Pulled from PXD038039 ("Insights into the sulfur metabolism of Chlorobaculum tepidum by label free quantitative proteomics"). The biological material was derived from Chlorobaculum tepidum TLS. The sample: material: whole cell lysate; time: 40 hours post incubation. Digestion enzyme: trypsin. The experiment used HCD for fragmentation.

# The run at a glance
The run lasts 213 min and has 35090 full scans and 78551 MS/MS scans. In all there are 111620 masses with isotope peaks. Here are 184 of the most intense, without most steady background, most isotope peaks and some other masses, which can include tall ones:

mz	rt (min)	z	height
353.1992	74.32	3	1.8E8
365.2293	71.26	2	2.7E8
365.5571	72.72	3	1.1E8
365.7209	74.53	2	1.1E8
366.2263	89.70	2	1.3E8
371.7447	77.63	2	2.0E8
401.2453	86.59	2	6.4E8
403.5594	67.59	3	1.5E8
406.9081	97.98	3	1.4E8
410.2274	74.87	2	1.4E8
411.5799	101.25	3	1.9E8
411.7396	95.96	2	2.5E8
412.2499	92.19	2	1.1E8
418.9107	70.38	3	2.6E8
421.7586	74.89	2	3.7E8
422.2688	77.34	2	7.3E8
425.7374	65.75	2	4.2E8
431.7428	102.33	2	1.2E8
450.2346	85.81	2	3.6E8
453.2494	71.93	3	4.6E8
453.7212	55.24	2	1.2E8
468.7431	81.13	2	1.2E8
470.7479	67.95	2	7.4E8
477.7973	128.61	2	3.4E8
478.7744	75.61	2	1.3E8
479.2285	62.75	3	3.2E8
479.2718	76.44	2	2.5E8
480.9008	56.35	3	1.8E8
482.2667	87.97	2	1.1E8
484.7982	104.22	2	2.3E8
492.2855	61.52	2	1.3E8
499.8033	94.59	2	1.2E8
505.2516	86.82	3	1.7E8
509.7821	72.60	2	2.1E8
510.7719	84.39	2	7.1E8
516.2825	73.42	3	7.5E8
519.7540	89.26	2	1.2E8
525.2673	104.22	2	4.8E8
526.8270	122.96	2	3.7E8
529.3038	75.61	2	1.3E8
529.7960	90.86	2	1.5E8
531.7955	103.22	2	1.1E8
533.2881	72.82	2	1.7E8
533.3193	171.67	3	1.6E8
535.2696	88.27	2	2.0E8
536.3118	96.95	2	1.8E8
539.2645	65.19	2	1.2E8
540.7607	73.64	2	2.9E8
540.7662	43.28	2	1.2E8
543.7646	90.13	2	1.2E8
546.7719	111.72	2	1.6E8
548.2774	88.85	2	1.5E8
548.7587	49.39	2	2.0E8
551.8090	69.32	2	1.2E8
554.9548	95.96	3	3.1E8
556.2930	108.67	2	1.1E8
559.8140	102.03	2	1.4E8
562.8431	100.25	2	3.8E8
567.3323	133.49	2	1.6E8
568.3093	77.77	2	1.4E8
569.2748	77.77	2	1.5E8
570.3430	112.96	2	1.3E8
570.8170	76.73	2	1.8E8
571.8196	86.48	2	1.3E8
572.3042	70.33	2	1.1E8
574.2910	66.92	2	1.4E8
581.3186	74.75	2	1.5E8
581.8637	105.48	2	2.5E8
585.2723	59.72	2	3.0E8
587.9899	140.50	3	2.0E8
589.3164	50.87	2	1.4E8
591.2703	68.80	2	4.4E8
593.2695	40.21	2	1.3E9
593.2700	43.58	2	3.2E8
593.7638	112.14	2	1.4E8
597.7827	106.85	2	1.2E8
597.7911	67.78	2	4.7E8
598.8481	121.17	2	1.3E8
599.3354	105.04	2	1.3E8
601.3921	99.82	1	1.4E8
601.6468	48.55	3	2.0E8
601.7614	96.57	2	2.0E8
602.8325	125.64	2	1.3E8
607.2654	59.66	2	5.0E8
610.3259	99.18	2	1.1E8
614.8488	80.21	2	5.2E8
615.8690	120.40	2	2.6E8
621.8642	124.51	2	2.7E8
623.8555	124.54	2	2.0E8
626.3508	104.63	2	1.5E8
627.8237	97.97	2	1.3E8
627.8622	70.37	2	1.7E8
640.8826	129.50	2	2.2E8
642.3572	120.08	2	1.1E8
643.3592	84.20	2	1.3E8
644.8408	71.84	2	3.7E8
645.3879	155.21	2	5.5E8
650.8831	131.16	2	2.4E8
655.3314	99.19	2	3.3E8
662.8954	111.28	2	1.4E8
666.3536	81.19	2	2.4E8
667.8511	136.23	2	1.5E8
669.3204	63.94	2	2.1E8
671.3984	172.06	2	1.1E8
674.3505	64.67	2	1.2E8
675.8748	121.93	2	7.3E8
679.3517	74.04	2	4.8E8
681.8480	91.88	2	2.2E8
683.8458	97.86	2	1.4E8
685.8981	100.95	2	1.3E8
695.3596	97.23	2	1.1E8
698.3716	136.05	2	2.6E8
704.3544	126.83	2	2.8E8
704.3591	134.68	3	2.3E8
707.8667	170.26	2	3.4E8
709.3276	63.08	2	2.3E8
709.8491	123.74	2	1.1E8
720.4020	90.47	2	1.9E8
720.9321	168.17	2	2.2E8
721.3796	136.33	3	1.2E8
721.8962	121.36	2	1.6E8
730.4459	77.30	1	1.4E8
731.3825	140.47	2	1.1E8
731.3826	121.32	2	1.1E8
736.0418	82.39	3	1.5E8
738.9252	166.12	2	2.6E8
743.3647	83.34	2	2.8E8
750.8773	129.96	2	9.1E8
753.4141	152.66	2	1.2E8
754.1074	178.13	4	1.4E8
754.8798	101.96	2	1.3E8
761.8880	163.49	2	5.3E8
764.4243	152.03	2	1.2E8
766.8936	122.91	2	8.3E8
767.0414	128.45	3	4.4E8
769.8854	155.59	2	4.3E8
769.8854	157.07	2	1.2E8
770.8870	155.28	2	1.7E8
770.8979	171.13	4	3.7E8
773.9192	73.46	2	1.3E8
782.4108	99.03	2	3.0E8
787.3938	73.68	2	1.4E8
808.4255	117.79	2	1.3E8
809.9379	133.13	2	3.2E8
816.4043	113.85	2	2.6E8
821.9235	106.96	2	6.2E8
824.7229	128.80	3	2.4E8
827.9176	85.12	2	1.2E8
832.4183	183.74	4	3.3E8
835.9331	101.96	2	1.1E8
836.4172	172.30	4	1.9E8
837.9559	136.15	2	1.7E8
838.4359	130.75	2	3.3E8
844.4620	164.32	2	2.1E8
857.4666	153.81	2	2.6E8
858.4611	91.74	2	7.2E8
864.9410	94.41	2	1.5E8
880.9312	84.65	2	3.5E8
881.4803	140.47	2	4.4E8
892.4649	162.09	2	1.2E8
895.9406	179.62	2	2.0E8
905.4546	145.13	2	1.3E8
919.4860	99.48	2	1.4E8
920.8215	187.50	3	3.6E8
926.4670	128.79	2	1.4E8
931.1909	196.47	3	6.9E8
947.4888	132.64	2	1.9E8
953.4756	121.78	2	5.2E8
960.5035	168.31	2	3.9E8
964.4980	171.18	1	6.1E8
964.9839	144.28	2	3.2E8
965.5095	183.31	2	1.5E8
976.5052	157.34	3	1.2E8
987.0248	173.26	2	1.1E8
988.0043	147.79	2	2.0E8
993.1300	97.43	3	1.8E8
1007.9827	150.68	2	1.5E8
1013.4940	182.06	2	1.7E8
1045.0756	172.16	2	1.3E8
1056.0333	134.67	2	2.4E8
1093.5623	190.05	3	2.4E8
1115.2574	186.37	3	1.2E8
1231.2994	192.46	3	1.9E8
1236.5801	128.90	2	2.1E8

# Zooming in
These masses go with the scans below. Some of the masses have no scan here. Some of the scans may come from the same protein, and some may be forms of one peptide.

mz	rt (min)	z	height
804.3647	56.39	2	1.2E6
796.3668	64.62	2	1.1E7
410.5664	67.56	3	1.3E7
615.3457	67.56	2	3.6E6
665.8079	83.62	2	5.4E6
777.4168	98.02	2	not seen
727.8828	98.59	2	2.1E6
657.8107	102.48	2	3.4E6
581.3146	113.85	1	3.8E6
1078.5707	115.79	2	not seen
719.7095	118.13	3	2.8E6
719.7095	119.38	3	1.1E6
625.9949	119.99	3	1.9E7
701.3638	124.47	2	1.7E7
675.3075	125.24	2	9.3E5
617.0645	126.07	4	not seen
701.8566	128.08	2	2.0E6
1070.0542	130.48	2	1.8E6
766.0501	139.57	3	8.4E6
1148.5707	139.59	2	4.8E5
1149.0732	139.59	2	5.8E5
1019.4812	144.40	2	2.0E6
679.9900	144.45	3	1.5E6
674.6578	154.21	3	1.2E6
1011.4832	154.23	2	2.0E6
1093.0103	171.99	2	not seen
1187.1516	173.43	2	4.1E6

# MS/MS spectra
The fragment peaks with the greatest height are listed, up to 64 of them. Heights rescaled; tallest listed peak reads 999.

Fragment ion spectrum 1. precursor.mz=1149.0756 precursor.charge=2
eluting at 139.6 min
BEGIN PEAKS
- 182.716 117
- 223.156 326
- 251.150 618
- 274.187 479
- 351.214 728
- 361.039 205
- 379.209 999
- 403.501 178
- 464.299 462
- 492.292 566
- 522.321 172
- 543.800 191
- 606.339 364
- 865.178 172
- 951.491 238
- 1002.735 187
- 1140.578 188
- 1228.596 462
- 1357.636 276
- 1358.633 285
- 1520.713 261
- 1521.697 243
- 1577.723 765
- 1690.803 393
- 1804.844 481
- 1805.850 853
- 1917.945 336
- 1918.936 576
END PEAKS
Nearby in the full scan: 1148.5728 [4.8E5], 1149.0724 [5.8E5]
Peptide matches:
- GALHLNLGYEYNNYSIAEVR with an M+1 precursor	fairly high
Source protein: Transporter (CT1745, Q8KBP0)
Matched peaks:
| m/z | ion |
|---|---|
| 379.21 | b4 |
| 1805.85 | b16-NH3 |
| 1577.72 | y13 |
| 351.21 | a4 |
| 251.15 | internal LH |
| 1918.94 | y16 isotope |
| 492.29 | b5 |
| 1804.84 | y15 |
| 274.19 | y2 |
| 464.30 | a5 |
| 1228.60 | y10 |
| 1690.80 | y14 |
| 606.34 | b6 |
| 1917.95 | y16 |
| 223.16 | internal LH-CO |
| 1358.63 | y11 isotope |
| 1357.64 | y11 |
| 1520.71 | y12 |
| 951.49 | y8 |

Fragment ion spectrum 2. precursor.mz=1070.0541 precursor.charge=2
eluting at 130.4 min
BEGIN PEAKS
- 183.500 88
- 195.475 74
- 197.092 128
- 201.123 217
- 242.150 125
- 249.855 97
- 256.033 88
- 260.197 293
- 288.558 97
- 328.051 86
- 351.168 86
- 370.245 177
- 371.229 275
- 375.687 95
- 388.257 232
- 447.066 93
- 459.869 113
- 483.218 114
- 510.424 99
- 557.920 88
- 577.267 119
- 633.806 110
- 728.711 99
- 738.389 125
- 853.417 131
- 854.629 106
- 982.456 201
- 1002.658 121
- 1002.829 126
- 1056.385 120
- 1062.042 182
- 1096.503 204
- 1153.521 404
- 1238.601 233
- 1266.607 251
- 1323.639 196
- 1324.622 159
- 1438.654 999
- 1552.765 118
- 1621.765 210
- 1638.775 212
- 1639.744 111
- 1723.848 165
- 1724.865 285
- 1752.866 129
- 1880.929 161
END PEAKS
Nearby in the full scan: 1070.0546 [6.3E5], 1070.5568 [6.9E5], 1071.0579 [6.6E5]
Peptide matches:
- VN[Ammonia-loss]GQTVRDENGIGDLSLQLK	medium
Source protein: Transporter (CT1745, Q8KBP0), if the peptide is right
Matched peaks:
| m/z | ion |
|---|---|
| 1438.65 | b14 |
| 1153.52 | b11 |
| 260.20 | y2 |
| 371.23 | y3-NH3 |
| 1266.61 | b12 |
| 388.26 | y3 |
| 201.12 | internal TV |
| 1638.78 | b16 |
| 1096.50 | b10 |
| 982.46 | b9 |
| 1323.64 | b13 |
| 370.25 | y3-H2O |
| 853.42 | b8 |
| 197.09 | b2 |
| 738.39 | b7 |
| 242.15 | internal LQ |
| 577.27 | b11^2 |
| 483.22 | b5 |
| 633.81 | b12^2 |

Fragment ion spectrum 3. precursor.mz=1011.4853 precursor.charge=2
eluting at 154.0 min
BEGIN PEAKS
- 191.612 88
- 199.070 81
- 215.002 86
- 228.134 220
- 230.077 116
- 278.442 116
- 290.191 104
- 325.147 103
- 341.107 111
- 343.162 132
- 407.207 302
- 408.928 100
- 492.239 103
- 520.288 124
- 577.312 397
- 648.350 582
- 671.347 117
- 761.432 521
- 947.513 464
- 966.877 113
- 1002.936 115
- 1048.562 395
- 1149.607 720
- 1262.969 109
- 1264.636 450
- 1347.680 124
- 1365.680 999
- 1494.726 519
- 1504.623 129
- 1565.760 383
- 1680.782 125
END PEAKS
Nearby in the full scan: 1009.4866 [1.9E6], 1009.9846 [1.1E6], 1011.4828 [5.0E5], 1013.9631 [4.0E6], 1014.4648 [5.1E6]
Peptide matches:
- GGLNDAETDTTWLAGITMR	high
Source protein: Transporter (CT1745, Q8KBP0)
Matched peaks:
| m/z | ion |
|---|---|
| 1365.68 | y12 |
| 1149.61 | y10 |
| 648.35 | y6 |
| 761.43 | y7 |
| 1494.73 | y13 |
| 947.51 | y8 |
| 1264.64 | y11 |
| 577.31 | y5 |
| 1048.56 | y9 |
| 1565.76 | y14 |
| 407.21 | y3 |
| 228.13 | b3 |
| 343.16 | internal LND |
| 1680.78 | y15 |
| 1347.68 | y12-H2O |
| 520.29 | y4 |
| 230.08 | internal ND |
| 325.15 | b4-NH3 |

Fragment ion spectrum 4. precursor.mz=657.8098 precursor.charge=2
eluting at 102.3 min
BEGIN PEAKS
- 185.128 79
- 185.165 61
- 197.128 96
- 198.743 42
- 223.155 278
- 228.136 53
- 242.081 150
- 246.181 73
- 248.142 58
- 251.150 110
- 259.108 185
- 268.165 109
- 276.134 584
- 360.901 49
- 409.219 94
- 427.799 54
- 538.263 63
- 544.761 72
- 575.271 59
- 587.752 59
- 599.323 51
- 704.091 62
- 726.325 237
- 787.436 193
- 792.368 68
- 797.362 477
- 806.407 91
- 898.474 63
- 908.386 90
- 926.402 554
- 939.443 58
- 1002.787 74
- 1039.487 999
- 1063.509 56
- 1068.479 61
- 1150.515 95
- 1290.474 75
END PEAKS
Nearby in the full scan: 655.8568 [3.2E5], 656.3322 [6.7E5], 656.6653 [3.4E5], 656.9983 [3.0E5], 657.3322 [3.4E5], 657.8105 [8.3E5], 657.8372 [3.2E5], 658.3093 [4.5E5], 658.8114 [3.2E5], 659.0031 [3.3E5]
Peptide matches:
- FQIEAGMEYAR	high
Source protein: Transporter (CT1745, Q8KBP0)
Matched peaks:
| m/z | ion |
|---|---|
| 1039.49 | y9 |
| 276.13 | b2 |
| 926.40 | y8 |
| 797.36 | y7 |
| 726.33 | y6 |
| 259.11 | b2-NH3 |
| 1150.52 | y10-NH3 |
| 409.22 | y3 |
| 908.39 | y8-H2O |
| 538.26 | y4 |
| 575.27 | y10-H2O^2 |
| 248.14 | a2 |
Probably co-isolated: HIM[Oxidation]EPPAFEVK, charge 2, m/z 657.33; its peaks: y2 246.18, b2 251.15, y7 787.44, b7 792.37, b8 939.44, y9 1063.51, b9 1068.48

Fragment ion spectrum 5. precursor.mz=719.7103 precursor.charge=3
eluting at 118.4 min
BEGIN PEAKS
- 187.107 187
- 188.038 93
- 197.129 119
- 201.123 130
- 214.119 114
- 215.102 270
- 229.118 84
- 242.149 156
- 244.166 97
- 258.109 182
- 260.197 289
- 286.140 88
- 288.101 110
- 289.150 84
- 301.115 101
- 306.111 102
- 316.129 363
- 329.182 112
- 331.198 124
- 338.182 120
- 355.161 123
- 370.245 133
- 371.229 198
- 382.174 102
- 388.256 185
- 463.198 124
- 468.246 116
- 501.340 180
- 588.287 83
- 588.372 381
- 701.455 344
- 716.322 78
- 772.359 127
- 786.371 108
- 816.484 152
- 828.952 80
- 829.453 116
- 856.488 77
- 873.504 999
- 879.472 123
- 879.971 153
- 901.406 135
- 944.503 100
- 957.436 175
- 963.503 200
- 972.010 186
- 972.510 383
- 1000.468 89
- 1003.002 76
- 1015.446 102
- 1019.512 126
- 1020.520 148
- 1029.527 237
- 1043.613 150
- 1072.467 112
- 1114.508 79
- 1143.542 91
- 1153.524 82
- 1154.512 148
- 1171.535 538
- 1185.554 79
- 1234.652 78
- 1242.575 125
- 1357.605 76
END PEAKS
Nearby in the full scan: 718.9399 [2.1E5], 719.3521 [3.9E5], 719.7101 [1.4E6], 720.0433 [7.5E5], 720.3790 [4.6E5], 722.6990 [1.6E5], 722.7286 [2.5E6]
Peptide matches:
- VN[Deamidated]GQTVRDENGIGDLSLQLK	fairly high
Source protein: Transporter (CT1745, Q8KBP0)
Matched peaks:
| m/z | ion |
|---|---|
| 873.50 | y8 |
| 1171.54 | b11 |
| 972.51 | y18^2 isotope |
| 588.37 | y5 |
| 701.46 | y6 |
| 260.20 | y2 |
| 215.10 | b2 |
| 1029.53 | y19^2 |
| 963.50 | y18-NH3^2 |
| 371.23 | y3-NH3 |
| 187.11 | a2 |
| 972.01 | y18^2 |
| 388.26 | y3 |
| 501.34 | y4 |
| 242.15 | internal LQ |
| 879.97 | y16^2 isotope |
| 816.48 | y7 |
| 1043.61 | y10 |
| 1020.52 | y19-H2O^2 |
| 1154.51 | b11-NH3 |
| 370.25 | y3-H2O |
| 201.12 | internal TV |
| 879.47 | y16^2 |
| 829.45 | y15^2 isotope |
| 329.18 | internal QTV |
| 382.17 | b4-H2O |
| 301.12 | internal N[Deamidated]GQ |
| 1143.54 | a11 |
| 1000.47 | b9 |
| 286.14 | internal IGD |
| 229.12 | internal DL |
| 1153.52 | b11-H2O |
| 828.95 | y15^2 |
| 1114.51 | b10 |

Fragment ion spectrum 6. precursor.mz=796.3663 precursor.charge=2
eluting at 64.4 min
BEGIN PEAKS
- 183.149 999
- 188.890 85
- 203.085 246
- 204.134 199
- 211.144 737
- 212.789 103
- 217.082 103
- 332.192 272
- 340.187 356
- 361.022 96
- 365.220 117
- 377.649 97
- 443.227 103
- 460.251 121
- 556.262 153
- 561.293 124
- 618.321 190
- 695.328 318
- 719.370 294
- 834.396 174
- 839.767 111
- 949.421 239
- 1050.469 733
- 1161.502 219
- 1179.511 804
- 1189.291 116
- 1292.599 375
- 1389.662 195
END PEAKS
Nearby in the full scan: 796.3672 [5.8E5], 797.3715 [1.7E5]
Peptide matches:
- AMPLETDDTGTQGAGK	high
Source protein: Transporter (CT1745, Q8KBP0)
Matched peaks:
| m/z | ion |
|---|---|
| 183.15 | internal PL-CO |
| 1179.51 | y12 |
| 211.14 | internal PL |
| 1050.47 | y11 |
| 1292.60 | y13 |
| 340.19 | internal PLE |
| 695.33 | y14^2 |
| 719.37 | y8 |
| 332.19 | y4 |
| 203.09 | b2 |
| 949.42 | y10 |
| 1161.50 | y12-H2O |
| 204.13 | y2 |
| 618.32 | y7 |
| 834.40 | y9 |
| 556.26 | internal PLETD |
| 460.25 | y5 |
| 217.08 | internal TD |
| 443.23 | y5-NH3 |

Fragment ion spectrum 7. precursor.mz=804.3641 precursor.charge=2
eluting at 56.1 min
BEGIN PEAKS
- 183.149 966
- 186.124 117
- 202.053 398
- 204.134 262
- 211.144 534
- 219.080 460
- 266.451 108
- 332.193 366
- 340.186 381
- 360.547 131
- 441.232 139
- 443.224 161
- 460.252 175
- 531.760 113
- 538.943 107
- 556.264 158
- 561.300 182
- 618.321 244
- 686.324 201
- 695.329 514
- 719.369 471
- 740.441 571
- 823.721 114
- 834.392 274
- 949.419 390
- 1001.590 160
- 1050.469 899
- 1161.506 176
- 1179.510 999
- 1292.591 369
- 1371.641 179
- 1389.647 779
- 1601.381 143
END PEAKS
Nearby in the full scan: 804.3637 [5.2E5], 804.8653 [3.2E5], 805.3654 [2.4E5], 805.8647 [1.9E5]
Against scan 6, this peptide measures about 16.00 Da heavier. Recurring here: scan 6's y7, y8, y9, y10, y11, y12, y13 and y14^2. Shifted by that mass: that scan's b2 to 219.08.
Peptide matches:
- AM[Oxidation]PLETDDTGTQGAGK	high
Source protein: Transporter (CT1745, Q8KBP0)
Matched peaks:
| m/z | ion |
|---|---|
| 1179.51 | y12 |
| 183.15 | internal PL-CO |
| 1050.47 | y11 |
| 1389.65 | y14 |
| 211.14 | internal PL |
| 695.33 | y14^2 |
| 719.37 | y8 |
| 219.08 | b2 |
| 949.42 | y10 |
| 340.19 | internal PLE |
| 1292.59 | y13 |
| 332.19 | y4 |
| 834.39 | y9 |
| 204.13 | y2 |
| 618.32 | y7 |
| 686.32 | y14-H2O^2 |
| 561.30 | y6 |
| 1371.64 | y14-H2O |
| 1161.51 | y12-H2O |
| 460.25 | y5 |
| 443.22 | y5-NH3 |
| 556.26 | internal PLETD |
| 441.23 | internal PLET |
| 186.12 | y2-H2O |

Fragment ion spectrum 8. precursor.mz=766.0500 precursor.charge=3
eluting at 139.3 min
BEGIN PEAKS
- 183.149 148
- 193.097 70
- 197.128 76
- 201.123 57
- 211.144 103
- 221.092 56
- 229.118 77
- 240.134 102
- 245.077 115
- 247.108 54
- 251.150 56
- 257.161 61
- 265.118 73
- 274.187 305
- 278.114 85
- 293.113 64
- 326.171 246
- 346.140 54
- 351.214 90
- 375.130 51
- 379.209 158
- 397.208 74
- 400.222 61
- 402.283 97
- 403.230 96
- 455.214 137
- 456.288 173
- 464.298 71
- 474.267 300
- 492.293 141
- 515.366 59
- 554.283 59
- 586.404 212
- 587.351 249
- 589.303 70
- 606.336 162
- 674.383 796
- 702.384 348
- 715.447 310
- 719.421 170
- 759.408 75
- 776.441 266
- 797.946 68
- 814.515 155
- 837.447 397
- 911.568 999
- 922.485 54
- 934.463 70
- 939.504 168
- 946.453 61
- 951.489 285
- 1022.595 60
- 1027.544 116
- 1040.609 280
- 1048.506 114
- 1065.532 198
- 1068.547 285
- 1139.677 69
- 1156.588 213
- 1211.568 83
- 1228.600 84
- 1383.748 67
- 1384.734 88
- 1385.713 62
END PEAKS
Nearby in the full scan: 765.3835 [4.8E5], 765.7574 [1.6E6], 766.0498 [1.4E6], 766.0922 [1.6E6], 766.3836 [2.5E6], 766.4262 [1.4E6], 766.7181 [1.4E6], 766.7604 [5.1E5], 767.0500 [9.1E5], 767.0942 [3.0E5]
Peptide matches:
- GALHLNLGYEYNNYSIAEVR	high
Source protein: Transporter (CT1745, Q8KBP0)
Matched peaks:
| m/z | ion |
|---|---|
| 674.38 | y6 |
| 837.45 | y7 |
| 274.19 | y2 |
| 474.27 | y4 |
| 1068.55 | b10 |
| 951.49 | y8 |
| 776.44 | b8 |
| 587.35 | y5 |
| 1065.53 | y9 |
| 719.42 | b7 |
| 939.50 | b9 |
| 606.34 | b6 |
| 379.21 | b4 |
| 492.29 | b5 |
| 1048.51 | y9-NH3 |
| 403.23 | y3 |
| 351.21 | a4 |
| 278.11 | internal YN |
| 1228.60 | y10 |
| 1211.57 | y10-NH3 |
| 229.12 | internal EV |
| 759.41 | b8-NH3 |
| 265.12 | internal YE-CO |
| 464.30 | a5 |
| 193.10 | internal GY-CO |
| 934.46 | y8-NH3 |
| 293.11 | internal YE |
| 257.16 | y2-NH3 |
| 201.12 | internal SI |
| 221.09 | internal GY |
| 251.15 | internal LH |
| 922.49 | b9-NH3 |

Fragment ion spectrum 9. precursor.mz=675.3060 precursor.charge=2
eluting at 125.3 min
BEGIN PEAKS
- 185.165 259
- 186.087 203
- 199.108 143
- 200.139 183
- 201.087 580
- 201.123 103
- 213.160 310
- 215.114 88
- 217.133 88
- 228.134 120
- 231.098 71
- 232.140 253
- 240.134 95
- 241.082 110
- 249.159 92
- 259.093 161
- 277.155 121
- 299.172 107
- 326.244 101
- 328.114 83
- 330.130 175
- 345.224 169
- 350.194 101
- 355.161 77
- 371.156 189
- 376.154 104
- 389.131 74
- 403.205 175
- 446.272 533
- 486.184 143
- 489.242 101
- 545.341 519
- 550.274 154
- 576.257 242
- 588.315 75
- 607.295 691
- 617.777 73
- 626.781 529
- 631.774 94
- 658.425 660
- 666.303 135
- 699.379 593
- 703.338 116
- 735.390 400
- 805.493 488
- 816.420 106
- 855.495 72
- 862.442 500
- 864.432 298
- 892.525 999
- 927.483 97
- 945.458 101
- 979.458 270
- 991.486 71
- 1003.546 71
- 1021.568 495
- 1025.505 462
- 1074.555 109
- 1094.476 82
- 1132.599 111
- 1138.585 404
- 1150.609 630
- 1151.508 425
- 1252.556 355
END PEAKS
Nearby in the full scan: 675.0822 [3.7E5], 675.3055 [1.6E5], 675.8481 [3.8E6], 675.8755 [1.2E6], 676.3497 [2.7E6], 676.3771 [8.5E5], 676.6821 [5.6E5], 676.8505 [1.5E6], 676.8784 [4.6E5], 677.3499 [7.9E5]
Peptide matches:
- PTGDDEKGFGNGR	high
Source protein: Transporter (CT1745, Q8KBP0)
Matched peaks:
| m/z | ion |
|---|---|
| 607.30 | y6 |
| 626.78 | y12^2 |
| 1151.51 | y11 |
| 735.39 | y7 |
| 1252.56 | y12 |
| 864.43 | y8 |
| 979.46 | y9 |
| 232.14 | y2 |
| 576.26 | y11^2 |
| 371.16 | b4 |
| 403.21 | y4 |
| 550.27 | y5 |
| 199.11 | b2 |
| 486.18 | b5 |
| 666.30 | p-H2O^2 |
| 228.13 | a3 |
| 215.11 | y2-NH3 |
| 1094.48 | y10 |
| 389.13 | internal TGDD |
| 617.78 | y12-H2O^2 |

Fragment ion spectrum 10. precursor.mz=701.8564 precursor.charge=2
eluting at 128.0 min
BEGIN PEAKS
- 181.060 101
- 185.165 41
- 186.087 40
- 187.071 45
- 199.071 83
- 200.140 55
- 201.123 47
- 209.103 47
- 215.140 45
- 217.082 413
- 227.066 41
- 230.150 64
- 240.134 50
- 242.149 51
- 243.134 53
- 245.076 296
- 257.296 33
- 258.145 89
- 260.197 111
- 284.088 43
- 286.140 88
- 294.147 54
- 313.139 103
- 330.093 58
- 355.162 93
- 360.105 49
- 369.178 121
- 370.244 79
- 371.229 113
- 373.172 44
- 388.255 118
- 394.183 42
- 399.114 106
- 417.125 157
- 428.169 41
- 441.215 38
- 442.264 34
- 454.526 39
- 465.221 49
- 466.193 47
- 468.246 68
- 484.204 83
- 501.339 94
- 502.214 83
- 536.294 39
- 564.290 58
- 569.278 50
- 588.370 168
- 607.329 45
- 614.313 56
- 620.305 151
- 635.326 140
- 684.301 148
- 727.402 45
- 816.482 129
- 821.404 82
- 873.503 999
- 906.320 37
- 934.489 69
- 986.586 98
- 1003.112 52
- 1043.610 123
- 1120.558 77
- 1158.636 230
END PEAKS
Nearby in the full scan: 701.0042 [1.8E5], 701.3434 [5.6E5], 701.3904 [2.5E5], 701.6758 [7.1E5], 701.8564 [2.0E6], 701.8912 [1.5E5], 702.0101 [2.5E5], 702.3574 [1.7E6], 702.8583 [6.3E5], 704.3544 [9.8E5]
Relative to scan 5, this peptide measures about 754.41 Da lighter. Shared peaks include scan 5's y2, y3, y4, y5, y7, y8 and y10. Moved by the same mass: that scan's b10 to 360.11 (b3 here), b11 to 417.13 (b4 here).
Peptide matches:
- DEN[Deamidated]GIGDLSLQLK	high
Source protein: Transporter (CT1745, Q8KBP0)
Matched peaks:
| m/z | ion |
|---|---|
| 873.50 | y8 |
| 217.08 | a2 |
| 245.08 | b2 |
| 1158.64 | y11 |
| 588.37 | y5 |
| 417.13 | b4 |
| 816.48 | y7 |
| 1043.61 | y10 |
| 388.26 | y3 |
| 371.23 | y3-NH3 |
| 260.20 | y2 |
| 399.11 | b4-H2O |
| 986.59 | y9 |
| 501.34 | y4 |
| 286.14 | internal N[Deamidated]GI |
| 370.24 | y3-H2O |
| 242.15 | internal LQ |
| 360.11 | b3 |
| 201.12 | internal LS |
| 373.17 | internal GDLS |
| 227.07 | b2-H2O |
| 442.26 | internal LSLQ |

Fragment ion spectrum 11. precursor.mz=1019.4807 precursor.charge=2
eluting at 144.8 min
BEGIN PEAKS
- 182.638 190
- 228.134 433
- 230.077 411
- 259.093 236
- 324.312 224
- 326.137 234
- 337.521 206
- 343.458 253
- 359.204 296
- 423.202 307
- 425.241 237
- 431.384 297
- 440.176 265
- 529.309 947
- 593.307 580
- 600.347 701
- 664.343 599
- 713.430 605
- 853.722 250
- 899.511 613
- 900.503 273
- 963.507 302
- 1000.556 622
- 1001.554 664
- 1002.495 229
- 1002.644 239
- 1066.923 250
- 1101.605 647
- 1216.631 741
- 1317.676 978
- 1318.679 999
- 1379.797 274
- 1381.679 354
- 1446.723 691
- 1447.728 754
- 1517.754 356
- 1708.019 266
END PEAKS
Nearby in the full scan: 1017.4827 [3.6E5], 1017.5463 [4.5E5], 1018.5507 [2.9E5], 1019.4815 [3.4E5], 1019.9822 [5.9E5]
Against scan 3, the neutral mass is about 15.99 Da heavier. The peaks in common include that scan's b3. Moved by the same mass: scan 3's y3 to 423.20, y5 to 593.31, y6 to 664.34, y8 to 963.51, y12 to 1381.68.
Peptide matches:
- GGLNDAETDTTWLAGITM[Oxidation]R	fairly high
Source protein: Transporter (CT1745, Q8KBP0)
Matched peaks:
| m/z | ion |
|---|---|
| 1318.68 | y12-CH4SO isotope |
| 1317.68 | y12-CH4SO |
| 529.31 | y5-CH4SO |
| 1447.73 | y13-CH4SO isotope |
| 1216.63 | y11-CH4SO |
| 600.35 | y6-CH4SO |
| 1446.72 | y13-CH4SO |
| 1001.55 | y9-CH4SO isotope |
| 1101.61 | y10-CH4SO |
| 1000.56 | y9-CH4SO |
| 899.51 | y8-CH4SO |
| 713.43 | y7-CH4SO |
| 664.34 | y6 |
| 593.31 | y5 |
| 228.13 | b3 |
| 1517.75 | y14-CH4SO |
| 1381.68 | y12 |
| 423.20 | y3 |
| 963.51 | y8 |
| 359.20 | y3-CH4SO |
| 440.18 | b5-NH3 |

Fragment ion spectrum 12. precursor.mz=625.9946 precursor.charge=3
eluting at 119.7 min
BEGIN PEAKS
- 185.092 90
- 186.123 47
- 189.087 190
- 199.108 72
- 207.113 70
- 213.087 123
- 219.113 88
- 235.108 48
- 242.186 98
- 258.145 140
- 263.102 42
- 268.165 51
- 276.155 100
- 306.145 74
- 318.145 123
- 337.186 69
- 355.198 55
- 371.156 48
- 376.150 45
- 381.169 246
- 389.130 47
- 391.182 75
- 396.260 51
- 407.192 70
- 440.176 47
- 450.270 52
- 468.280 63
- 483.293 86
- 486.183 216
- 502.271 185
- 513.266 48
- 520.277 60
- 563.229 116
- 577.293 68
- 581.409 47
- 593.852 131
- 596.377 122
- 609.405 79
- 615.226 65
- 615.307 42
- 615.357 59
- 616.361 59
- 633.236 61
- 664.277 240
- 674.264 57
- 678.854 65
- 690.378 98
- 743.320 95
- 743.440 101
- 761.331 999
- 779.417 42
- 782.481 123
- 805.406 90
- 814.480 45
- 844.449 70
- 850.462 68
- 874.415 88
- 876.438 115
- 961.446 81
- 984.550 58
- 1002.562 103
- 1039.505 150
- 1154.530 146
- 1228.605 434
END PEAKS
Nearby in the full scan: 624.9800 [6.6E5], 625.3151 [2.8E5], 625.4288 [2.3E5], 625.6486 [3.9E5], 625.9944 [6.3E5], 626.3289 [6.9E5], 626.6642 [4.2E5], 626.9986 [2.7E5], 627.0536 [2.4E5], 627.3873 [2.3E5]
Peptide matches:
- TSFALKPGISLPTGDDEK	high
Source protein: Transporter (CT1745, Q8KBP0)
Matched peaks:
| m/z | ion |
|---|---|
| 761.33 | y7 |
| 1228.61 | y12 |
| 381.17 | y7^2 |
| 664.28 | y6 |
| 486.18 | internal PTGDD |
| 189.09 | b2 |
| 502.27 | b5-H2O |
| 258.15 | y2-H2O |
| 318.15 | b3-H2O |
| 563.23 | y5 |
| 1002.56 | b10 |
| 276.16 | y2 |
| 242.19 | internal LK |
| 743.32 | y7-H2O |
| 874.42 | y8 |
| 219.11 | internal FA |
| 961.45 | y9 |
| 391.18 | y3 |
| 306.15 | internal SFA |
| 199.11 | internal PT |
| 407.19 | b4 |
| 207.11 | internal SF-CO |
| 844.45 | y16^2 |
| 615.23 | internal PTGDDE |
| 678.85 | y13^2 |
| 468.28 | internal PGISL |
| 520.28 | b5 |
| 984.55 | b10-H2O |
| 355.20 | internal PGIS |
| 396.26 | internal LKPG |
| 268.17 | internal PGI |
| 371.16 | internal PTGD |
| 235.11 | internal SF |
| 389.13 | internal TGDD |

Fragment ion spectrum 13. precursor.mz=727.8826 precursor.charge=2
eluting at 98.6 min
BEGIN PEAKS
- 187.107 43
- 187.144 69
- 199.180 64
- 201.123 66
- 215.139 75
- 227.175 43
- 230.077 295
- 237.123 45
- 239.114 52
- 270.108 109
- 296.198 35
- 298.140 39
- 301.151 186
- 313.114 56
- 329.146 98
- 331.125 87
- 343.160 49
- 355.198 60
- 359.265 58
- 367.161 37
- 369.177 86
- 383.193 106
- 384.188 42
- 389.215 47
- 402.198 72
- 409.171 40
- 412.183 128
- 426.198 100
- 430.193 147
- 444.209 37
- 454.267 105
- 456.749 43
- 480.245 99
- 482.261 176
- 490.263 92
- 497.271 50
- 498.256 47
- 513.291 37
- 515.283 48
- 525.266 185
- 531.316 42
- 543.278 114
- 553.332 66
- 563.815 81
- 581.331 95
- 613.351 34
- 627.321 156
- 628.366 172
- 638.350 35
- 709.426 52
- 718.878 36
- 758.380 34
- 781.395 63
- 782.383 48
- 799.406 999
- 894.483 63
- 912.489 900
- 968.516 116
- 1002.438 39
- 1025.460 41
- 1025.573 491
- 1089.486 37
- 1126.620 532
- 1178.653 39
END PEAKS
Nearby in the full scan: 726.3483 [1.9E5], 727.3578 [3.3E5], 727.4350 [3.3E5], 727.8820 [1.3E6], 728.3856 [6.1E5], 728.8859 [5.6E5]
Peptide matches:
- GGDVTLIATHTVDR	high
Source protein: Transporter (CT1745, Q8KBP0)
Matched peaks:
| m/z | ion |
|---|---|
| 799.41 | y7 |
| 912.49 | y8 |
| 1126.62 | y10 |
| 1025.57 | y9 |
| 230.08 | b3 |
| 301.15 | a4 |
| 525.27 | b6-H2O |
| 627.32 | y5 |
| 430.19 | b5 |
| 412.18 | b5-H2O |
| 543.28 | b6 |
| 329.15 | b4 |
| 490.26 | y4 |
| 563.82 | y10^2 |
| 215.14 | internal TL |
| 402.20 | a5 |
| 187.14 | internal TL-CO |
| 201.12 | internal VT |
| 199.18 | internal LI-CO |
| 781.40 | y7-H2O |
| 894.48 | y8-H2O |
| 239.11 | internal TH |
| 515.28 | a6 |
| 782.38 | y7-NH3 |
| 389.22 | y3 |
| 227.18 | internal LI |
| 456.75 | y8^2 |
| 513.29 | y9^2 |
| 718.88 | p-H2O^2 |
| 638.35 | b7-H2O |
| 613.35 | y11^2 |

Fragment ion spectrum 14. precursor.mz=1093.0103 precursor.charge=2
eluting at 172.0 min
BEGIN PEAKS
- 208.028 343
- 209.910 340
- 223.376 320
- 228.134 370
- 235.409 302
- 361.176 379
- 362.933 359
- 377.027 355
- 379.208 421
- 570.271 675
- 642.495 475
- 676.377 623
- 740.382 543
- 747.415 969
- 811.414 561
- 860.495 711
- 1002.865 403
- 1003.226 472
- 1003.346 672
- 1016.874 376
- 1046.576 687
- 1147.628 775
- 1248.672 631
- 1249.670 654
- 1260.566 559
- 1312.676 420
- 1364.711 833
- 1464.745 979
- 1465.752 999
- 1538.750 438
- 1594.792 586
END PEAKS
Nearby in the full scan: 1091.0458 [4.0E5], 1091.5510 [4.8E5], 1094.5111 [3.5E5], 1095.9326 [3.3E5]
Relative to scan 11, the neutral mass is about 147.06 Da heavier. Recurring here: scan 11's b3. Shifted by that mass: that scan's y3 to 570.27 (y4 here), y5 to 740.38 (y6 here), y6 to 811.41 (y7 here).
Peptide matches:
- GGLNDAETDTTWLAGITM[Oxidation]RF	fairly high
Source protein: Transporter (CT1745, Q8KBP0)
Matched peaks:
| m/z | ion |
|---|---|
| 1465.75 | y13-CH4SO isotope |
| 1464.75 | y13-CH4SO |
| 747.42 | y7-CH4SO |
| 1147.63 | y10-CH4SO |
| 860.50 | y8-CH4SO |
| 1046.58 | y9-CH4SO |
| 570.27 | y4 |
| 1249.67 | y11-CH4SO isotope |
| 1248.67 | y11-CH4SO |
| 676.38 | y6-CH4SO |
| 811.41 | y7 |
| 740.38 | y6 |
| 1312.68 | y11 |
| 228.13 | b3 |

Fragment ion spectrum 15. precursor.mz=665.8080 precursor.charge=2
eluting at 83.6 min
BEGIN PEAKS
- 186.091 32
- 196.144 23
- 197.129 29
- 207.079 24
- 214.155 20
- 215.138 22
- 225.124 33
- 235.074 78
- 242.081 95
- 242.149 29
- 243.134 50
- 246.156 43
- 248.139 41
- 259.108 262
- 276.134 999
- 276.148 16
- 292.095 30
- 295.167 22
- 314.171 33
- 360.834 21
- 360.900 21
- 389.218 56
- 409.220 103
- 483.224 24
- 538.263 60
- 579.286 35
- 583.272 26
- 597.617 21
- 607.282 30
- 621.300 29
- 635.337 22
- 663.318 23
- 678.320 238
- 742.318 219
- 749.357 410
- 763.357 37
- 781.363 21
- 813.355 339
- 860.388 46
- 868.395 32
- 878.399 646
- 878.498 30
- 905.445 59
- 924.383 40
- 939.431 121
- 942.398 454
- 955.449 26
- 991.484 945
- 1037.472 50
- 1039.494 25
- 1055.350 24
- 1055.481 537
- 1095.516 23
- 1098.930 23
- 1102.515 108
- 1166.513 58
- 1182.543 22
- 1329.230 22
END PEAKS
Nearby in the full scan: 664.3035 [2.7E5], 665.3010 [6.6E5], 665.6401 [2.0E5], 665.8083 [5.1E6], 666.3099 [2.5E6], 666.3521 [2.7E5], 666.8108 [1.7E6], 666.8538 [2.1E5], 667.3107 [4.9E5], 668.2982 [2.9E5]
Relative to scan 4, the neutral mass is about 16.00 Da heavier. Shared peaks include that scan's b2, y3 and y4. Shifted by that mass: that scan's y6 to 742.32, y7 to 813.36, y8 to 942.40, y9 to 1055.48.
Peptide matches:
- FQIEAGM[Oxidation]EYAR	high
Source protein: Transporter (CT1745, Q8KBP0)
Matched peaks:
| m/z | ion |
|---|---|
| 276.13 | b2 |
| 991.48 | y9-CH4SO |
| 878.40 | y8-CH4SO |
| 1055.48 | y9 |
| 942.40 | y8 |
| 749.36 | y7-CH4SO |
| 813.36 | y7 |
| 259.11 | b2-NH3 |
| 678.32 | y6-CH4SO |
| 742.32 | y6 |
| 409.22 | y3 |
| 538.26 | y4 |
| 1166.51 | y10-NH3 |
| 389.22 | b3 |
| 243.13 | internal IE |
| 1037.47 | y9-H2O |
| 246.16 | y2 |
| 248.14 | a2 |
| 924.38 | y8-H2O |
| 225.12 | internal IE-H2O |
| 314.17 | internal IEA |
| 242.15 | internal QI |
| 621.30 | y5-CH4SO |
| 583.27 | y10-H2O^2 |
| 215.14 | internal IE-CO |
| 214.16 | internal QI-CO |

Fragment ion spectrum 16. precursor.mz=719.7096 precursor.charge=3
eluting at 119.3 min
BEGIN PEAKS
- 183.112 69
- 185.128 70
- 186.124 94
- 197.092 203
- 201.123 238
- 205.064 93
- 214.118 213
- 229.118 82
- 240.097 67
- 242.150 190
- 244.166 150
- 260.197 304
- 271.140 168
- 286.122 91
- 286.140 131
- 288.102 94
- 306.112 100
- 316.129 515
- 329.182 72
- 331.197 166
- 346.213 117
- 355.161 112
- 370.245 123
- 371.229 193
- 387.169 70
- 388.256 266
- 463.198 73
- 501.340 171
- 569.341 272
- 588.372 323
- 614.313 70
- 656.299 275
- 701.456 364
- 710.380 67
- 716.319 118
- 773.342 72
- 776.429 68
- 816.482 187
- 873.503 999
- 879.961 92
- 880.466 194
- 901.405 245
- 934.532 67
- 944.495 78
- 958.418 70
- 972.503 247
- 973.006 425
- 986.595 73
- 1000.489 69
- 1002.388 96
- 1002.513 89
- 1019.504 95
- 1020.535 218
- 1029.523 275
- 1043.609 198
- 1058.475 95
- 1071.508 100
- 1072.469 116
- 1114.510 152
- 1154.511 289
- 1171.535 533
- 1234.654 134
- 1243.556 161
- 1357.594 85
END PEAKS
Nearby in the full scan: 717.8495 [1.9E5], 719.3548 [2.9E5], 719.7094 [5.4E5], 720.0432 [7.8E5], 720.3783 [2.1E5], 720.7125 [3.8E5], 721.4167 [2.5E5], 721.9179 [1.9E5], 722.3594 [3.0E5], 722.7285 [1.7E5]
The same precursor as scan 5. A modification may sit on another residue here, which would move the fragments between the two sites. Shared peaks include scan 5's y3, y4, y5, y6, y7, y8, y10 and y19^2.
Peptide matches:
- VNGQTVRDEN[Deamidated]GIGDLSLQLK	fairly high
Source protein: Transporter (CT1745, Q8KBP0)
Matched peaks:
| m/z | ion |
|---|---|
| 873.50 | y8 |
| 1171.54 | b11 |
| 973.01 | y18^2 isotope |
| 701.46 | y6 |
| 588.37 | y5 |
| 260.20 | y2 |
| 1154.51 | b11-NH3 |
| 1029.52 | y19^2 |
| 388.26 | y3 |
| 972.50 | y18^2 |
| 201.12 | internal TV |
| 214.12 | b2 |
| 197.09 | b2-NH3 |
| 1043.61 | y10 |
| 371.23 | y3-NH3 |
| 242.15 | internal LQ |
| 816.48 | y7 |
| 501.34 | y4 |
| 271.14 | b3 |
| 1114.51 | b10 |
| 286.14 | internal N[Deamidated]GI |
| 370.25 | y3-H2O |
| 186.12 | a2 |
| 879.96 | y16^2 |
| 229.12 | internal DL |
| 986.60 | y9 |
| 329.18 | internal QTV |
| 183.11 | internal TV-H2O |

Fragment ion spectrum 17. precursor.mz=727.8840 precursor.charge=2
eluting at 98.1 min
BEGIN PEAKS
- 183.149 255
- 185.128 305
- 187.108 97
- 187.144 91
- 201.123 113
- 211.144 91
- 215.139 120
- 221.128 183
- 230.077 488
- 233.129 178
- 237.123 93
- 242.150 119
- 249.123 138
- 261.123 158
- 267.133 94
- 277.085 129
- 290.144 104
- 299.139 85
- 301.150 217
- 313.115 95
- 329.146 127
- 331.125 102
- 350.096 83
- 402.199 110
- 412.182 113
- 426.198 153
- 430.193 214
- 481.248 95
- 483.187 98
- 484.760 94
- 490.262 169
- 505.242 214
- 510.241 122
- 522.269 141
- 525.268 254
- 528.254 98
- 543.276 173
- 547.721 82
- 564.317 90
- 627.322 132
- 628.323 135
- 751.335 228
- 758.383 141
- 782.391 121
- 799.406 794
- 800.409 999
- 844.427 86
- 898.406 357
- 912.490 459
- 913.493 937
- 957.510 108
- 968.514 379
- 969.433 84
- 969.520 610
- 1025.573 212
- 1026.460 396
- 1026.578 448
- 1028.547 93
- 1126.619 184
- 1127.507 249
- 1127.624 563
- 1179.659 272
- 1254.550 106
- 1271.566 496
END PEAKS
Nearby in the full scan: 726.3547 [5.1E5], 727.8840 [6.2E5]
The same precursor as scan 13. Recurring here: that scan's b5, b6, y4, y5, y7, y8, y9 and y10.
Peptide matches:
- GGDVTLIATHTVDR	high
Source protein: Transporter (CT1745, Q8KBP0)
Matched peaks:
| m/z | ion |
|---|---|
| 799.41 | y7 |
| 230.08 | b3 |
| 912.49 | y8 |
| 525.27 | b6-H2O |
| 301.15 | a4 |
| 430.19 | b5 |
| 1025.57 | y9 |
| 1126.62 | y10 |
| 543.28 | b6 |
| 490.26 | y4 |
| 627.32 | y5 |
| 329.15 | b4 |
| 412.18 | b5-H2O |
| 402.20 | a5 |
| 290.14 | y2 |

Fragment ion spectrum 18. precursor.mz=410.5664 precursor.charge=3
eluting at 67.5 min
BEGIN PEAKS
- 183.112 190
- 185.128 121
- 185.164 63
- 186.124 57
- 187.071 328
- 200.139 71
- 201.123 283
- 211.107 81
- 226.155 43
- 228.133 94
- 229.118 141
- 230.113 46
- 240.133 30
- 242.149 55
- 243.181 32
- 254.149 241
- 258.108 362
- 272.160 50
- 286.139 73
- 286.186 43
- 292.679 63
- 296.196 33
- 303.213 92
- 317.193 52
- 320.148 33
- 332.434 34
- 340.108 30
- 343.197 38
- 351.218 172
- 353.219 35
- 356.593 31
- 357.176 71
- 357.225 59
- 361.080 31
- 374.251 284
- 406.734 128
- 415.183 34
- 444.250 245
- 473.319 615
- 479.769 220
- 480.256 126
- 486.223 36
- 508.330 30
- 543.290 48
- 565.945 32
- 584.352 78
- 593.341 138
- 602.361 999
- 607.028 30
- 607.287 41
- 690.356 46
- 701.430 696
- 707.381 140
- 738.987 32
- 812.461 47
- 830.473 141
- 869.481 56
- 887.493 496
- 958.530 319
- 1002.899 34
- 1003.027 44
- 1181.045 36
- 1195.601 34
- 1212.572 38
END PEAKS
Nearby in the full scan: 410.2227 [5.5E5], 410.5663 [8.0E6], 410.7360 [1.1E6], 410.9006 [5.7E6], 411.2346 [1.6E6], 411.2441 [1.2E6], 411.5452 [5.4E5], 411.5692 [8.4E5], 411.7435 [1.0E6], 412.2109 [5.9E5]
Peptide matches:
- ASLAGEVEVAKR	high
Source protein: Transporter (CT1745, Q8KBP0)
Matched peaks:
| m/z | ion |
|---|---|
| 602.36 | y5 |
| 701.43 | y6 |
| 473.32 | y4 |
| 887.49 | y8 |
| 258.11 | internal AGE |
| 187.07 | internal GE |
| 958.53 | y9 |
| 374.25 | y3 |
| 201.12 | internal SL |
| 444.25 | y8^2 |
| 254.15 | b3-H2O |
| 479.77 | y9^2 |
| 183.11 | internal SL-H2O |
| 351.22 | y6^2 |
| 229.12 | internal EV |
| 830.47 | y7 |
| 406.73 | y7-H2O^2 |
| 185.13 | internal LA |
| 303.21 | y2 |
| 211.11 | internal EV-H2O |
| 584.35 | y5-H2O |
| 286.14 | internal GEV |
| 200.14 | internal AK |
| 357.18 | internal AGEV |
| 292.68 | y5-H2O^2 |
| 357.23 | y3-NH3 |
| 869.48 | y8-H2O |
| 242.15 | internal LAG |
| 272.16 | b3 |
| 812.46 | y7-H2O |
| 286.19 | y2-NH3 |
| 343.20 | b4 |
| 415.18 | internal GEVE |

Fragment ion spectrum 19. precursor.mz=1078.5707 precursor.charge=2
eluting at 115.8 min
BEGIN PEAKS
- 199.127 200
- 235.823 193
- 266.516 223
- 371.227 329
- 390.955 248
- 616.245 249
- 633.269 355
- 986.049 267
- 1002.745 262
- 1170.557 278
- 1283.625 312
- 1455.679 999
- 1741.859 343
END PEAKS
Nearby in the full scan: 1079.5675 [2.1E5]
Peptide matches:
- VNGQTVRDENGIGDLSLQLK	low
Source protein: Transporter (CT1745, Q8KBP0), if the peptide is right
Matched peaks:
| m/z | ion |
|---|---|
| 1455.68 | b14 |
| 371.23 | y3-NH3 |
| 1283.63 | b12 |
| 1170.56 | b11 |

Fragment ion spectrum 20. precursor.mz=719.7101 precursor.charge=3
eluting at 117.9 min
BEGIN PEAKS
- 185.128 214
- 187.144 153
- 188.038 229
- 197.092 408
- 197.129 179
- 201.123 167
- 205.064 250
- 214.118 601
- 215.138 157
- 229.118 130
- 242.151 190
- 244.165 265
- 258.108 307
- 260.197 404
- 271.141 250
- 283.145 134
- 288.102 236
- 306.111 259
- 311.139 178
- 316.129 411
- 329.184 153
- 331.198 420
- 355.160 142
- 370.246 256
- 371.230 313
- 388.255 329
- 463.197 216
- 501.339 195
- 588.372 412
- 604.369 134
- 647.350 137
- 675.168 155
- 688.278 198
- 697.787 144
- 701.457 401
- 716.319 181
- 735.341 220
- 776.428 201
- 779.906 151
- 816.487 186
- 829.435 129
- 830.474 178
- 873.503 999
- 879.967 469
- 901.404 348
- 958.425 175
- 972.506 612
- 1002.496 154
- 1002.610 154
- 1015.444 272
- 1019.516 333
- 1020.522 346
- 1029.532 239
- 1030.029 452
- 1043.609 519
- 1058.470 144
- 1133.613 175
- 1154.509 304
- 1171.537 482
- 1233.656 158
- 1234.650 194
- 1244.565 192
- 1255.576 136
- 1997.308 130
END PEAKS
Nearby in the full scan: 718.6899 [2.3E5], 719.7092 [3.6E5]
Same precursor as scan 5. A modification may sit on another residue here, which would move the fragments between the two sites. Shared peaks include that scan's y3, y4, y5, y6, y7, y8, y10 and y19^2.
Peptide matches:
- VNGQTVRDEN[Deamidated]GIGDLSLQLK	fairly high
Source protein: Transporter (CT1745, Q8KBP0)
Matched peaks:
| m/z | ion |
|---|---|
| 873.50 | y8 |
| 972.51 | y18^2 |
| 214.12 | b2 |
| 1043.61 | y10 |
| 1171.54 | b11 |
| 879.97 | y16^2 |
| 1030.03 | y19^2 isotope |
| 588.37 | y5 |
| 197.09 | b2-NH3 |
| 260.20 | y2 |
| 701.46 | y6 |
| 1020.52 | y19-H2O^2 |
| 388.26 | y3 |
| 371.23 | y3-NH3 |
| 1154.51 | b11-NH3 |
| 370.25 | y3-H2O |
| 271.14 | b3 |
| 1029.53 | y19^2 |
| 501.34 | y4 |
| 242.15 | internal LQ |
| 816.49 | y7 |
| 201.12 | internal TV |
| 329.18 | internal QTV |
| 779.91 | y14^2 |
| 229.12 | internal DL |
| 829.44 | y15^2 |

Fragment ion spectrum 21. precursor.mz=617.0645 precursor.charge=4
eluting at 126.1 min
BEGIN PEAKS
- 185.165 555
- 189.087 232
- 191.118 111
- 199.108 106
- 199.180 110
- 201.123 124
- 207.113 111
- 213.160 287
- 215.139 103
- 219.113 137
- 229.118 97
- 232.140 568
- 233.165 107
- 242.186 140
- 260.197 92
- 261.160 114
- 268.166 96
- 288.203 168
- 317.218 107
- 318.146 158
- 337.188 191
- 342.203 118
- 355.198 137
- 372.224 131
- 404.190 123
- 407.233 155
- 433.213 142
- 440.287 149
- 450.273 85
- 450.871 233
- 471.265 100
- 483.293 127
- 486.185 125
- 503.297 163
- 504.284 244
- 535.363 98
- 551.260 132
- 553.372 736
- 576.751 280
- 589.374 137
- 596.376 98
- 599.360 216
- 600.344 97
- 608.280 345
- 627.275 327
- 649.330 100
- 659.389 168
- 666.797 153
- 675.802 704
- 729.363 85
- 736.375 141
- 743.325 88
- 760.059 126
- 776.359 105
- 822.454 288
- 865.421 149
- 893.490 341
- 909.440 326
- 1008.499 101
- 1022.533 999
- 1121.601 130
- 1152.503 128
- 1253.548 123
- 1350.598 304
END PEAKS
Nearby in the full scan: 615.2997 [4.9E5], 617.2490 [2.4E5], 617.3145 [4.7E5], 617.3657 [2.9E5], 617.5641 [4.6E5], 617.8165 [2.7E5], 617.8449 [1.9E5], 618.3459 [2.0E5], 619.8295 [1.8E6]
Compared with scan 12, the neutral mass is about 589.27 Da heavier. Shared peaks include that scan's b2. Moved by the same mass, divided by the ion's charge: scan 12's y2 to 865.42 (y8 here), y5 to 1152.50 (y11 here), y6 to 1253.55 (y12 here), y7 to 1350.60 (y13 here), y7^2 to 675.80 (y13^2 here).
Peptide matches:
- TSFALKPGISLPTGDDEKGFGN[Deamidated]GR	high
Source protein: Transporter (CT1745, Q8KBP0)
Matched peaks:
| m/z | ion |
|---|---|
| 1022.53 | b20-H2O^2 |
| 675.80 | y13^2 |
| 232.14 | y2 |
| 608.28 | y6 |
| 627.28 | y12^2 |
| 909.44 | y18^2 |
| 1350.60 | y13 |
| 576.75 | y11^2 |
| 450.87 | y13^3 |
| 189.09 | b2 |
| 318.15 | b3-H2O |
| 666.80 | y13-H2O^2 |
| 865.42 | y8 |
| 433.21 | y8^2 |
| 736.38 | y7 |
| 242.19 | internal LK |
| 219.11 | internal FA |
| 355.20 | internal PGIS |
| 551.26 | y5 |
| 1152.50 | y11 |
| 486.19 | internal PTGDD |
| 201.12 | internal IS |
| 404.19 | y4 |
| 1253.55 | y12 |
| 191.12 | internal FA-CO |
| 199.11 | internal PT |
| 649.33 | y19^3 |
| 268.17 | internal PGI |

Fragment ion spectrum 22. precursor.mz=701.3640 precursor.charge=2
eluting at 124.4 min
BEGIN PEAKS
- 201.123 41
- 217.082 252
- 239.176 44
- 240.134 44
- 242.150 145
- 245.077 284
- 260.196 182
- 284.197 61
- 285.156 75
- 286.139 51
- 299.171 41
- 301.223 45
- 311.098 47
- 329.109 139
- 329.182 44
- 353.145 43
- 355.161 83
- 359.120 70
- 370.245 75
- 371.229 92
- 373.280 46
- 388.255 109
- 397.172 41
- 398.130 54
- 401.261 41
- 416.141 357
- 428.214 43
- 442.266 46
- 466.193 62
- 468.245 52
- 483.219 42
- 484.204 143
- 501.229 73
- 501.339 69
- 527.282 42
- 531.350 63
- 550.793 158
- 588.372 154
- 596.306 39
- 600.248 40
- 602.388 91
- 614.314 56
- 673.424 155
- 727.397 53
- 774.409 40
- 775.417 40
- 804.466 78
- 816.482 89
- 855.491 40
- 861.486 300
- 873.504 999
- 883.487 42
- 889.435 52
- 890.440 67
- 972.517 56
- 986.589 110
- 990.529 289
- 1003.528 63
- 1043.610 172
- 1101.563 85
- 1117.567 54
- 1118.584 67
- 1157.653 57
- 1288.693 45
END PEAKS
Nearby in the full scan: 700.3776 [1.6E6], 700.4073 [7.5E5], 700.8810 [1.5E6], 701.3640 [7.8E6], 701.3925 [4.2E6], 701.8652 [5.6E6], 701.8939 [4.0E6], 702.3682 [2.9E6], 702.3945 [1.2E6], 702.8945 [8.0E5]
Compared with scan 10, the neutral mass is about 0.98 Da lighter. Shared peaks include that scan's y2, y3, y4, y5, y7, y8, y9 and y10. Moved by the same mass: scan 10's b3 to 359.12, b4 to 416.14, y11 to 1157.65.
Peptide matches:
- DENGIGDLSLQLK	high
Source protein: Transporter (CT1745, Q8KBP0)
Matched peaks:
| m/z | ion |
|---|---|
| 873.50 | y8 |
| 416.14 | b4 |
| 245.08 | b2 |
| 217.08 | a2 |
| 260.20 | y2 |
| 1043.61 | y10 |
| 588.37 | y5 |
| 242.15 | internal LQ |
| 986.59 | y9 |
| 388.26 | y3 |
| 371.23 | y3-NH3 |
| 816.48 | y7 |
| 370.25 | y3-H2O |
| 285.16 | internal NGI |
| 359.12 | b3 |
| 501.34 | y4 |
| 1157.65 | y11 |
| 398.13 | b4-H2O |
| 286.14 | internal IGD |
| 442.27 | internal LSLQ |
| 329.18 | internal SLQ |
| 201.12 | internal LS |
| 855.49 | y8-H2O |
Probably co-isolated: LGLQEGMAASAIIK, charge 2, m/z 701.39; its peaks: b3 284.20, y3 373.28, y5 531.35, y6 602.39, y7 673.42, y8 804.47, y9 861.49, y10 990.53, y11 1118.58, y13 1288.69

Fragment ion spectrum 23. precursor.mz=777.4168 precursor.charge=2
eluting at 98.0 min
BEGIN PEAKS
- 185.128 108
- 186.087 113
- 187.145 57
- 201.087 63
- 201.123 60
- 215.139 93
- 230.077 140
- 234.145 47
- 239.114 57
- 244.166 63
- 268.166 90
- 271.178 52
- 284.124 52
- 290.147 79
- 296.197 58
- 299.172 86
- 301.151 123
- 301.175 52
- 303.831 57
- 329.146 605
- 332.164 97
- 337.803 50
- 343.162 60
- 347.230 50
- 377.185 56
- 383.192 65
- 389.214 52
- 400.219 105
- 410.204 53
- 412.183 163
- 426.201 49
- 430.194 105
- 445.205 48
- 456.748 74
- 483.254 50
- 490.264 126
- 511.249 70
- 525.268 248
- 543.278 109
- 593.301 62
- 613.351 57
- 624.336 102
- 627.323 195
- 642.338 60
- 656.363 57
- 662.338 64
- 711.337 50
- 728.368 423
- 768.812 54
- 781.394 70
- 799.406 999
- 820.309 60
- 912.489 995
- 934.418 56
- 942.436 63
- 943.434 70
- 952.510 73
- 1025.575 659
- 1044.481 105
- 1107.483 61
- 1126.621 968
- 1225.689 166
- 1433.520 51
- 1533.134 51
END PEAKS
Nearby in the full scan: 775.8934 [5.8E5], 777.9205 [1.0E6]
Relative to scan 17, the neutral mass is about 99.07 Da heavier. The peaks in common include that scan's y2, y4, y5, y7, y8, y9 and y10. Moved by the same mass: that scan's b3 to 329.15 (b4 here).
Peptide matches:
- VGGDVTLIATHTVDR	high
Source protein: Transporter (CT1745, Q8KBP0)
Matched peaks:
| m/z | ion |
|---|---|
| 799.41 | y7 |
| 912.49 | y8 |
| 1126.62 | y10 |
| 1025.58 | y9 |
| 329.15 | b4 |
| 728.37 | y6 |
| 627.32 | y5 |
| 1225.69 | y11 |
| 230.08 | internal GGD |
| 490.26 | y4 |
| 301.15 | a4 |
| 185.13 | internal IA |
| 624.34 | b7-H2O |
| 215.14 | internal TL |
| 290.15 | y2 |
| 456.75 | y8^2 |
| 781.39 | y7-H2O |
| 511.25 | b6-H2O |
| 201.12 | internal VT |
| 613.35 | y11^2 |
| 239.11 | internal TH |
| 187.15 | internal TL-CO |
| 410.20 | b5-H2O |
| 389.21 | y3 |
| 711.34 | y6-NH3 |

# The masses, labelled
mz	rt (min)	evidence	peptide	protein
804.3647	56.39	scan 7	AM[Oxidation]PLETDDTGTQGAGK	Transporter (Q8KBP0)
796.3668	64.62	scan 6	AMPLETDDTGTQGAGK	Transporter (Q8KBP0)
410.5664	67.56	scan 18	ASLAGEVEVAKR	Transporter (Q8KBP0)
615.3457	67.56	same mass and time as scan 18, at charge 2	ASLAGEVEVAKR	Transporter (Q8KBP0)
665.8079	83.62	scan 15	FQIEAGM[Oxidation]EYAR	Transporter (Q8KBP0)
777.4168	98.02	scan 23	VGGDVTLIATHTVDR	Transporter (Q8KBP0)
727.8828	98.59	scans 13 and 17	GGDVTLIATHTVDR	Transporter (Q8KBP0)
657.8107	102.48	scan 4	FQIEAGMEYAR	Transporter (Q8KBP0)
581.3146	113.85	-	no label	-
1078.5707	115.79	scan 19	VNGQTVRDENGIGDLSLQLK (uncertain)	Transporter (Q8KBP0), if the peptide is right
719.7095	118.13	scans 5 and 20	VNGQTVRDEN[Deamidated]GIGDLSLQLK	Transporter (Q8KBP0)
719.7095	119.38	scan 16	VNGQTVRDEN[Deamidated]GIGDLSLQLK	Transporter (Q8KBP0)
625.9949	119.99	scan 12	TSFALKPGISLPTGDDEK	Transporter (Q8KBP0)
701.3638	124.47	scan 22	DENGIGDLSLQLK	Transporter (Q8KBP0)
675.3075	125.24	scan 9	PTGDDEKGFGNGR	Transporter (Q8KBP0)
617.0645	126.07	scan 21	TSFALKPGISLPTGDDEKGFGN[Deamidated]GR	Transporter (Q8KBP0)
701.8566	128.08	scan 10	DEN[Deamidated]GIGDLSLQLK	Transporter (Q8KBP0)
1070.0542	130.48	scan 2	VN[Ammonia-loss]GQTVRDENGIGDLSLQLK (uncertain)	Transporter (Q8KBP0), if the peptide is right
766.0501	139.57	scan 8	GALHLNLGYEYNNYSIAEVR	Transporter (Q8KBP0)
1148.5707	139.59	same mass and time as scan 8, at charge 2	GALHLNLGYEYNNYSIAEVR	Transporter (Q8KBP0)
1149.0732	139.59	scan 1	GALHLNLGYEYNNYSIAEVR with an M+1 precursor	Transporter (Q8KBP0)
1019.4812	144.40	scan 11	GGLNDAETDTTWLAGITM[Oxidation]R	Transporter (Q8KBP0)
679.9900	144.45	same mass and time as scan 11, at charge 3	GGLNDAETDTTWLAGITM[Oxidation]R	Transporter (Q8KBP0)
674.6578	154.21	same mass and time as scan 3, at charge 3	GGLNDAETDTTWLAGITMR	Transporter (Q8KBP0)
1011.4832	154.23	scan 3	GGLNDAETDTTWLAGITMR	Transporter (Q8KBP0)
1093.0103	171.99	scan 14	GGLNDAETDTTWLAGITM[Oxidation]RF	Transporter (Q8KBP0)
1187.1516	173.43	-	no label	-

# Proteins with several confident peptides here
- Scans 1, 3, 4, 5, 6, 7, 8, 9, 10, 11, 12, 13, 14, 15, 16, 17, 18, 20, 21, 22 and 23: 13 peptides of Transporter (CT1745, Q8KBP0). These scans cover residues 25-51, 95-114, 125-183, 193-204 and 248-267 of its 267 residues. Scans 2 and 19 may belong here too.